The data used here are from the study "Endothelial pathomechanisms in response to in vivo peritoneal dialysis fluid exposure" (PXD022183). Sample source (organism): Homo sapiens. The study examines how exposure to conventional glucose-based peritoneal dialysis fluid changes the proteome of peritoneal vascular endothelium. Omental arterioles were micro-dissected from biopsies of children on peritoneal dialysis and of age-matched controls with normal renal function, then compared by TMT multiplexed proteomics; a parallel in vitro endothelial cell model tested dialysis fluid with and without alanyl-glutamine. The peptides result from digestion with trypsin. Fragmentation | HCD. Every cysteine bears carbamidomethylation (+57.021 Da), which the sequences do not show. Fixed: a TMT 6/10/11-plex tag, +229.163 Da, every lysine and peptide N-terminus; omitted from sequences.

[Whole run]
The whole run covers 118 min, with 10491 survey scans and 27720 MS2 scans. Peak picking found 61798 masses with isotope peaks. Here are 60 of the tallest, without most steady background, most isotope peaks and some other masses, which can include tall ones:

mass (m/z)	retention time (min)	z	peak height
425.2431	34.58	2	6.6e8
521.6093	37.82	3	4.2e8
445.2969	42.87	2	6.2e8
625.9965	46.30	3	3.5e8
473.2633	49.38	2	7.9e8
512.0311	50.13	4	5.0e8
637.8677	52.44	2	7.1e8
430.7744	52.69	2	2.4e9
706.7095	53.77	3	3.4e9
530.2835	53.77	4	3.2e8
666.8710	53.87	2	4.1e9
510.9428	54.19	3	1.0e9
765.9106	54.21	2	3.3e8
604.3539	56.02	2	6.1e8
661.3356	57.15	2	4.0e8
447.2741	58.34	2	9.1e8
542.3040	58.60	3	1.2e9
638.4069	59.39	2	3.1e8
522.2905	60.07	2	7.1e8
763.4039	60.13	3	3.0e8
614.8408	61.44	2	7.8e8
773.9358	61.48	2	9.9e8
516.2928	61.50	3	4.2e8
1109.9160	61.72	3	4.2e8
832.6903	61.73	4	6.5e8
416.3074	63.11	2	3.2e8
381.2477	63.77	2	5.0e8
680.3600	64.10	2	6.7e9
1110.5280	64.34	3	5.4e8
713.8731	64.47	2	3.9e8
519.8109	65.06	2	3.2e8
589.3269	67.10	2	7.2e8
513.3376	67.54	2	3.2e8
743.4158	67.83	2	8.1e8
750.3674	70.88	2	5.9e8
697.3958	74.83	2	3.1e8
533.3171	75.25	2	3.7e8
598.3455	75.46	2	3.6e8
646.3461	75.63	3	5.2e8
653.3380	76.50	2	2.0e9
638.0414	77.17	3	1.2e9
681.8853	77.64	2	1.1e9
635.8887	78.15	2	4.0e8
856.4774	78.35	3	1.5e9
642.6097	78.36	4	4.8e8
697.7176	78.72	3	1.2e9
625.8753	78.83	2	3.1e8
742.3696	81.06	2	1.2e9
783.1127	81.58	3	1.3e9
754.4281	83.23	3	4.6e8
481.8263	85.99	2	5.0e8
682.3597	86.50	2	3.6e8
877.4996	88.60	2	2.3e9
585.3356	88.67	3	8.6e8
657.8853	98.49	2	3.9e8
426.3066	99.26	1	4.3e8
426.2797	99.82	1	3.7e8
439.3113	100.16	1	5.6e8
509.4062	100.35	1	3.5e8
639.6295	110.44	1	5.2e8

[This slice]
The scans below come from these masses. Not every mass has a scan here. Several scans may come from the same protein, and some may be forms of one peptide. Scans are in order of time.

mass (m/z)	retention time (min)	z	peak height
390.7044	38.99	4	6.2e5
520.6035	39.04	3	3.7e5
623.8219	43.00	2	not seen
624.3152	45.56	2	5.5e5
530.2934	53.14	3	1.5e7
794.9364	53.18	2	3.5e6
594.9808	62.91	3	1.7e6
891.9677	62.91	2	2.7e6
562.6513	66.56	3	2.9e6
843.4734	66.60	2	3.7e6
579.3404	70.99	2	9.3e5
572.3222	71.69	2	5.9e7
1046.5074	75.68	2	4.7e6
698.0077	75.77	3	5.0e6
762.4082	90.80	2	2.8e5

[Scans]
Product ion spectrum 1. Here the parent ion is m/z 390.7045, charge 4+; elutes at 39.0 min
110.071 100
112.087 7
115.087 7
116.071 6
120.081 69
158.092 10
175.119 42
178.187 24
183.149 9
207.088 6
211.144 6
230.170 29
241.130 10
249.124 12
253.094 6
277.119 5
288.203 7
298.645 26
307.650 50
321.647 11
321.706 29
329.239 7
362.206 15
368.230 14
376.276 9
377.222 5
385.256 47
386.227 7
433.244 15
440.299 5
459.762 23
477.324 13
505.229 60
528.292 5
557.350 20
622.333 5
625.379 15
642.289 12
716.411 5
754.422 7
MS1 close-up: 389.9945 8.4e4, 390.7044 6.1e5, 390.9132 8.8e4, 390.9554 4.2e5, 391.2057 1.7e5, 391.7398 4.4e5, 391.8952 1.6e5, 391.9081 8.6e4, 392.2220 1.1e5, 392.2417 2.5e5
Assigned peaks:
175.12 → y1
288.20 → y2
385.26 → y3
321.71 → y5^2
386.23 → y6^2
459.76 → y7^2
528.29 → y8^2
505.23 → b2
642.29 → b3
321.65 → b3^2
158.09 → y1-NH3
368.23 → y3-NH3
625.38 → y5-NH3
754.42 → y6-NH3
377.22 → y6-H2O^2
362.21 → a1
183.15 → int(PL-CO)
211.14 → int(PL)
249.12 → int(FE-CO)
253.09 → int(DH)
277.12 → int(FE)
110.07 → immonium H
112.09 → immonium R-NH3
120.08 → immonium F
230.17 → whole tag
Matches: {"CDHFETRPLR": 0.99}

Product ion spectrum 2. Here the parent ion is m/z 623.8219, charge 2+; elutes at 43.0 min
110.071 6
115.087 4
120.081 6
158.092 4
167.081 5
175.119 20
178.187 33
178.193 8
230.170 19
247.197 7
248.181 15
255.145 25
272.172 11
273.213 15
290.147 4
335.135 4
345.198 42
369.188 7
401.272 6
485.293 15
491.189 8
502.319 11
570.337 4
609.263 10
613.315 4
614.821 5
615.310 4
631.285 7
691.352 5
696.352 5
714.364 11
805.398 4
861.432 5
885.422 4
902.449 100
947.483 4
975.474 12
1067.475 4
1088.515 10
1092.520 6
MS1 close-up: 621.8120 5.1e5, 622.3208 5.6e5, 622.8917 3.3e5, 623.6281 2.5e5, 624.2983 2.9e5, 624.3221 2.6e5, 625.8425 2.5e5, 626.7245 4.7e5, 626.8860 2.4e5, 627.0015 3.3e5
Assigned peaks:
175.12 → y1
272.17 → y2
691.35 → y6
805.40 → y7
902.45 → y8
345.20 → b1
613.32 → b4
714.36 → b5
861.43 → b6
975.47 → b7
158.09 → y1-NH3
255.15 → y2-NH3
369.19 → y3-NH3
885.42 → y8-NH3
696.35 → b5-H2O
947.48 → a7
614.82 → parent-H2O^2
615.31 → parent-NH3^2
631.29 → int(PNGTFN)
120.08 → immonium F
230.17 → whole tag
Matches: {"DPNGTFNPR": 0.99}

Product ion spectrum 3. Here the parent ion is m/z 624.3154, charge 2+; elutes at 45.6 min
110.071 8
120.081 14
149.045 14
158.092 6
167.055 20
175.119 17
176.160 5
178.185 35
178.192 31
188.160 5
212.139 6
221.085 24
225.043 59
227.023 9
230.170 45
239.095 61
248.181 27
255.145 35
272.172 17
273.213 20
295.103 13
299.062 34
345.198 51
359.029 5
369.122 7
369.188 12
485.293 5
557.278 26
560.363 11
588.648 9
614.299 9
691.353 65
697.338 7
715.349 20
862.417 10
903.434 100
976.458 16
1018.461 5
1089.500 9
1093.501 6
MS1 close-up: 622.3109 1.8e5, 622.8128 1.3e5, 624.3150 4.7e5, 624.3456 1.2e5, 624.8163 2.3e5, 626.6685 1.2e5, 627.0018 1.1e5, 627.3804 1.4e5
Relative to scan 2, this peptide measures about 0.99 Da heavier. Recurring here: scan 2's b1, y1, y2 and y6. Moved by the same mass: that scan's b4 to 614.30, b5 to 715.35, b6 to 862.42, b7 to 976.46, y8 to 903.43.
Assigned peaks:
175.12 → y1
272.17 → y2
691.35 → y6
903.43 → y8
345.20 → b1
557.28 → b3
614.30 → b4
715.35 → b5
862.42 → b6
976.46 → b7
158.09 → y1-NH3
255.15 → y2-NH3
369.19 → y3-NH3
697.34 → b5-H2O
120.08 → immonium F
230.17 → whole tag
Matches: {"DPN(deam)GTFNPR": 0.99}

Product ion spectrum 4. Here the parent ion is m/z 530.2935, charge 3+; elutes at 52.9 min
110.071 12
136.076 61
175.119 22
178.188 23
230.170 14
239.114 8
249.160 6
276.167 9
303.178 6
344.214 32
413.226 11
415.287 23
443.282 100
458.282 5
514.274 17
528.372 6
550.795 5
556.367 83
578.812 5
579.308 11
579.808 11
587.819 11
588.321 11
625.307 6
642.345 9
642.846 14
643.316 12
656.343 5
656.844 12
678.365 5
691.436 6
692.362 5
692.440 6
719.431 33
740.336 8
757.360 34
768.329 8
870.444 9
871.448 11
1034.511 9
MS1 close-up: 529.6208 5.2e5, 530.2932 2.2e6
Assigned peaks:
175.12 → y1
276.17 → y2
413.23 → y3
514.27 → y4
643.32 → y5
757.36 → y6
870.44 → y7
344.21 → b1
443.28 → b2
556.37 → b3
719.43 → b4
625.31 → y5-H2O
740.34 → y6-NH3
415.29 → a2
528.37 → a3
691.44 → a4
239.11 → int(TH)
110.07 → immonium H
136.08 → immonium Y
230.17 → whole tag
Matches: {"NVIYINETHTR": 0.99}

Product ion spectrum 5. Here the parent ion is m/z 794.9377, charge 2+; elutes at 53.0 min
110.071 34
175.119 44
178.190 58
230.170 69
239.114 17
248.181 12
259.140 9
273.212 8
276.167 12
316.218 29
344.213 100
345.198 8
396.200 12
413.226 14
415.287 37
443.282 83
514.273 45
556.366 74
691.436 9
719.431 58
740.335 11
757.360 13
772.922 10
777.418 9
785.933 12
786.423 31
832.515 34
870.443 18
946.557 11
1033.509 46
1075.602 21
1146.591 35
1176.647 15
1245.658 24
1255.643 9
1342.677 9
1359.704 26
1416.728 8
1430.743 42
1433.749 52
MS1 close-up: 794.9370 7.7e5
The same neutral mass as scan 4, at another charge and at about the same time. Shared peaks include that scan's b3, b4, y1, y2, y3, y4, y6 and y7.
Assigned peaks:
175.12 → y1
276.17 → y2
413.23 → y3
514.27 → y4
757.36 → y6
870.44 → y7
1033.51 → y8
1146.59 → y9
1245.66 → y10
344.21 → b1
443.28 → b2
556.37 → b3
719.43 → b4
832.52 → b5
946.56 → b6
1075.60 → b7
1176.65 → b8
259.14 → y2-NH3
396.20 → y3-NH3
740.34 → y6-NH3
316.22 → a1
415.29 → a2
691.44 → a4
785.93 → parent-H2O^2
786.42 → parent-NH3^2
239.11 → int(TH)
110.07 → immonium H
230.17 → whole tag
Matches: {"NVIYINETHTR": 0.99}

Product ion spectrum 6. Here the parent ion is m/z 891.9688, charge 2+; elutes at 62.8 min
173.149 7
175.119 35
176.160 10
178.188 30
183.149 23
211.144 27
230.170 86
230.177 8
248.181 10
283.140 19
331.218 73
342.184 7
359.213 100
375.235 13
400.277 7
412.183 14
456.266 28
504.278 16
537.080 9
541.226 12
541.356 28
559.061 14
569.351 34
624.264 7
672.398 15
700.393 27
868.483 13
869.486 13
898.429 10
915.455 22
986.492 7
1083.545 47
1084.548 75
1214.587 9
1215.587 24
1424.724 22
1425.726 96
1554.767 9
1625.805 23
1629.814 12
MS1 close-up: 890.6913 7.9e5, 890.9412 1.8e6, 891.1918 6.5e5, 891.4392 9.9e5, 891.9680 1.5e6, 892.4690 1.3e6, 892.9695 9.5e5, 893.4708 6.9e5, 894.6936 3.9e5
Assigned peaks:
175.12 → y1
375.24 → y3
504.28 → y4
915.46 → y8
986.49 → y9
1083.55 → y10
1214.59 → y11
1424.72 → y13
359.21 → b1
456.27 → b2
569.35 → b3
700.39 → b4
868.48 → b6
898.43 → y8-NH3
331.22 → a1
541.36 → a3
672.40 → a4
183.15 → int(PI-CO)
211.14 → int(PI)
283.14 → int(PGQ)
342.18 → int(PIM)
412.18 → int(PGQE)
541.23 → int(PGQEE)
230.17 → whole tag
869.49 → b6 13C
Matches: {"EPIMPAPGQEETVR": 0.99}

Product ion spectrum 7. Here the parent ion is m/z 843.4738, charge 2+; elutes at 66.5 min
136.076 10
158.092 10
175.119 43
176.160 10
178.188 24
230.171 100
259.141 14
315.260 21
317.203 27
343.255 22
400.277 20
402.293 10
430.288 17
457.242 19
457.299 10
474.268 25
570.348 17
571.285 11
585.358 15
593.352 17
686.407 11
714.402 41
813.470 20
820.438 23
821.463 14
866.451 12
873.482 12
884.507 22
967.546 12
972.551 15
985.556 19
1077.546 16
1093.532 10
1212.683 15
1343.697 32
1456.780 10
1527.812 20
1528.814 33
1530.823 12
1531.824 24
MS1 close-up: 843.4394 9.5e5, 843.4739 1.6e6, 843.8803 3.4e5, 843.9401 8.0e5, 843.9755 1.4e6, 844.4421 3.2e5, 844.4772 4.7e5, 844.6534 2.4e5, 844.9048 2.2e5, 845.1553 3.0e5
Assigned peaks:
175.12 → y1
474.27 → y4
873.48 → y8
972.55 → y9
1343.70 → y13
343.26 → b1
400.28 → b2
457.30 → b3
585.36 → b4
714.40 → b5
813.47 → b6
884.51 → b7
985.56 → b8
1212.68 → b10
158.09 → y1-NH3
259.14 → y2-NH3
457.24 → y4-NH3
571.29 → y5-NH3
967.55 → b8-H2O
315.26 → a1
686.41 → a5
230.17 → whole tag
Matches: {"LGGQEVATLNPTTR": 0.99}

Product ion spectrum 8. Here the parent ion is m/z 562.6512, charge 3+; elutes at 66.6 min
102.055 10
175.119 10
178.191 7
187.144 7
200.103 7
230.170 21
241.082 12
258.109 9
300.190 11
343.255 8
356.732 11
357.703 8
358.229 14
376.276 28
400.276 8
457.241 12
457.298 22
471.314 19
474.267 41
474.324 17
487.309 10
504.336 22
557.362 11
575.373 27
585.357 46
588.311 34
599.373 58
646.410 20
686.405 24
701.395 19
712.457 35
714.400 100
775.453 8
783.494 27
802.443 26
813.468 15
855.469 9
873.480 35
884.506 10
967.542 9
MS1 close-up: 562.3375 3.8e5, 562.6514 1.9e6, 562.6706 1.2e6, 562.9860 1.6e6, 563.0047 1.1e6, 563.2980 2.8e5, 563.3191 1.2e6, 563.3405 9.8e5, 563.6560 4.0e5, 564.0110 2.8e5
Same neutral mass as scan 7, in a different charge state and at about the same time. Shared peaks include that scan's b3, b4, b5, b6, b7, y1, y4 and y8.
Assigned peaks:
175.12 → y1
474.27 → y4
588.31 → y5
701.40 → y6
802.44 → y7
873.48 → y8
343.26 → b1
400.28 → b2
457.30 → b3
585.36 → b4
714.40 → b5
813.47 → b6
884.51 → b7
457.24 → y4-NH3
855.47 → y8-H2O
967.54 → b8-H2O
557.36 → a4
686.41 → a5
258.11 → int(QE)
102.06 → immonium E
230.17 → whole tag
Matches: {"LGGQEVATLNPTTR": 0.99}
Probable second peptide in the scan: QLQLAQEAAQK, 3+, precursor 562.67. Ions: y1 376.28, b2 471.31, y2 504.34, y3 575.37, b3 599.37, y4 646.41, b4 712.46, y5 775.45, b5 783.49

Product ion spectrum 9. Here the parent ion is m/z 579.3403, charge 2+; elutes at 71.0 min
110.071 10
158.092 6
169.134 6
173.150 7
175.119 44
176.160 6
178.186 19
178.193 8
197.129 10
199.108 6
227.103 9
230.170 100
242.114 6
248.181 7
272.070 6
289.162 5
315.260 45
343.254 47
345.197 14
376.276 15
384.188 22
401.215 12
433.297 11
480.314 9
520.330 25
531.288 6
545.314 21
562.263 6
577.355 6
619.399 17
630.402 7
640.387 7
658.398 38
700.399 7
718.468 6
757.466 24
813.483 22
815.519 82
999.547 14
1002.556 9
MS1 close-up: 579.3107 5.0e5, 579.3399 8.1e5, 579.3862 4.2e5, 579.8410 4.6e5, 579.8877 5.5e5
Assigned peaks:
175.12 → y1
401.22 → y3
700.40 → y6
813.48 → y7
345.20 → b1
545.31 → b3
658.40 → b4
757.47 → b5
158.09 → y1-NH3
384.19 → y3-NH3
640.39 → b4-H2O
630.40 → a4
230.17 → whole tag
Matches: {"DLSLVPER": 0.99}

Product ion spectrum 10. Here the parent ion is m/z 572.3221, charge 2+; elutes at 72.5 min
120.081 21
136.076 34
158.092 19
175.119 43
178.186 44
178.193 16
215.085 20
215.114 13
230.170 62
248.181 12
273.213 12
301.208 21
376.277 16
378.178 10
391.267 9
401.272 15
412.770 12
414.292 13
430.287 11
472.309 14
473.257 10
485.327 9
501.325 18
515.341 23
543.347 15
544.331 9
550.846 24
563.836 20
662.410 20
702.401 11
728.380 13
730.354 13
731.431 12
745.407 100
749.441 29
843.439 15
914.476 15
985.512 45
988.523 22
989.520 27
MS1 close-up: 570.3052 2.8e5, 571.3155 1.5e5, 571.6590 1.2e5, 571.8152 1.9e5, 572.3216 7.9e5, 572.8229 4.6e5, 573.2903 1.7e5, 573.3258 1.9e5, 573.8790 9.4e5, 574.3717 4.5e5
Assigned peaks:
175.12 → y1
730.35 → y6
843.44 → y7
301.21 → b1
414.29 → b2
515.34 → b3
662.41 → b4
749.44 → b5
158.09 → y1-NH3
215.11 → y2-NH3
378.18 → y3-NH3
731.43 → b5-H2O
273.21 → a1
120.08 → immonium F
136.08 → immonium Y
230.17 → whole tag
Matches: {"ALTFSYGR": 0.99}

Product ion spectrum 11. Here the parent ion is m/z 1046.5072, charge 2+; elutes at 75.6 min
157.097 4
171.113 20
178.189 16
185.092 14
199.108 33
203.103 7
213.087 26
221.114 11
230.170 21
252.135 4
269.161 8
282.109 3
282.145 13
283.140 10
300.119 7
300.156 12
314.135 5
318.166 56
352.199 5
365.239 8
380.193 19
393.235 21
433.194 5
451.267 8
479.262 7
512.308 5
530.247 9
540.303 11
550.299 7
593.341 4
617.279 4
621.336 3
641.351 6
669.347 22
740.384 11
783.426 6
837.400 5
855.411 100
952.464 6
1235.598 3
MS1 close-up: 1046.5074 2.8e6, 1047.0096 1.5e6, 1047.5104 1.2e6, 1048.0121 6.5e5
Assigned peaks:
221.11 → y2
318.17 → y3
433.19 → y4
530.25 → y5
617.28 → y6
393.24 → b1
540.30 → b2
669.35 → b3
740.38 → b4
855.41 → b5
952.46 → b6
203.10 → y2-H2O
300.16 → y3-H2O
837.40 → b5-H2O
365.24 → a1
512.31 → a2
641.35 → a3
157.10 → int(SP-CO)
171.11 → int(VA)
185.09 → int(SP)
199.11 → int(PT)
213.09 → int(DP)
252.14 → int(PPG)
282.11 → int(SPD-H2O)
283.14 → int(PGQ)
300.12 → int(SPD)
314.14 → int(DPT)
380.19 → int(PPGQ)
479.26 → int(PPGQV)
550.30 → int(PPGQVA)
230.17 → whole tag
Matches: {"YFEADPPGQVAASPDPTT": 0.99}

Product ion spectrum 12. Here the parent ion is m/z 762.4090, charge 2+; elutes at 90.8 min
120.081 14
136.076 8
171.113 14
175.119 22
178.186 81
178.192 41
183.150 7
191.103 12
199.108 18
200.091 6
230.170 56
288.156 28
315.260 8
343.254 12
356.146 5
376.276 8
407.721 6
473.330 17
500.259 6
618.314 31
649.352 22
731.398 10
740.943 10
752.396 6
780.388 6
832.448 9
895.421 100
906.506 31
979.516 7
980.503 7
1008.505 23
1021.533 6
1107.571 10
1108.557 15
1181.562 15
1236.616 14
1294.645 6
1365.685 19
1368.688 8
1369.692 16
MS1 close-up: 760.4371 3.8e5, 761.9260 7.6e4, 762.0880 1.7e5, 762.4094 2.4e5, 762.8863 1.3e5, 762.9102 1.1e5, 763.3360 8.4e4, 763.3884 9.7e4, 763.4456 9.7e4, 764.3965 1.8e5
Assigned peaks:
175.12 → y1
906.51 → y7
1021.53 → y8
1181.56 → y9
343.25 → b1
618.31 → b3
731.40 → b4
832.45 → b5
979.52 → b6
1108.56 → b7
1236.62 → b8
315.26 → a1
120.08 → immonium F
230.17 → whole tag
Matches: {"LCDLTFEQIR": 0.99}

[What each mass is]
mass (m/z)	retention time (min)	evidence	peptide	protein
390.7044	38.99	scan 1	CDHFETRPLR	STAB1
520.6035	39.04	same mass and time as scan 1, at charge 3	CDHFETRPLR	STAB1
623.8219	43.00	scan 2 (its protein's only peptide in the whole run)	DPNGTFNPR	PLCD1 (rests on one peptide)
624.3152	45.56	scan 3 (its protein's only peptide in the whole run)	DPN(deam)GTFNPR	PLCD1 (rests on one peptide)
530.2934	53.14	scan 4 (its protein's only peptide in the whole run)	NVIYINETHTR	GPAM (rests on one peptide)
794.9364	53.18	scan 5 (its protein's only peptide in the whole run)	NVIYINETHTR	GPAM (rests on one peptide)
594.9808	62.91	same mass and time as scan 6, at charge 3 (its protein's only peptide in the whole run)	EPIMPAPGQEETVR	LPP (rests on one peptide)
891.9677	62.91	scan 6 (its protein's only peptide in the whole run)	EPIMPAPGQEETVR	LPP (rests on one peptide)
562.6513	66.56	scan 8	LGGQEVATLNPTTR	STAB1
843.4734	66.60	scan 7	LGGQEVATLNPTTR	STAB1
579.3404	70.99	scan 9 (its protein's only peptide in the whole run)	DLSLVPER	TBCC (rests on one peptide)
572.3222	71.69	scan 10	ALTFSYGR	ALDOA (or a close relative)
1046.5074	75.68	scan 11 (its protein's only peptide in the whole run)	YFEADPPGQVAASPDPTT	DNPH1 (rests on one peptide)
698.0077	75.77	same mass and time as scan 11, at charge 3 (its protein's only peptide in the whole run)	YFEADPPGQVAASPDPTT	DNPH1 (rests on one peptide)
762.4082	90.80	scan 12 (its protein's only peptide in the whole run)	LCDLTFEQIR	GDE1 (rests on one peptide)

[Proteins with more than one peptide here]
- Scans 1, 7 and 8: 2 peptides of Stabilin-1 (STAB1, Q9NY15). These scans cover residues 1069-1082 and 1873-1882 of its 2570 residues.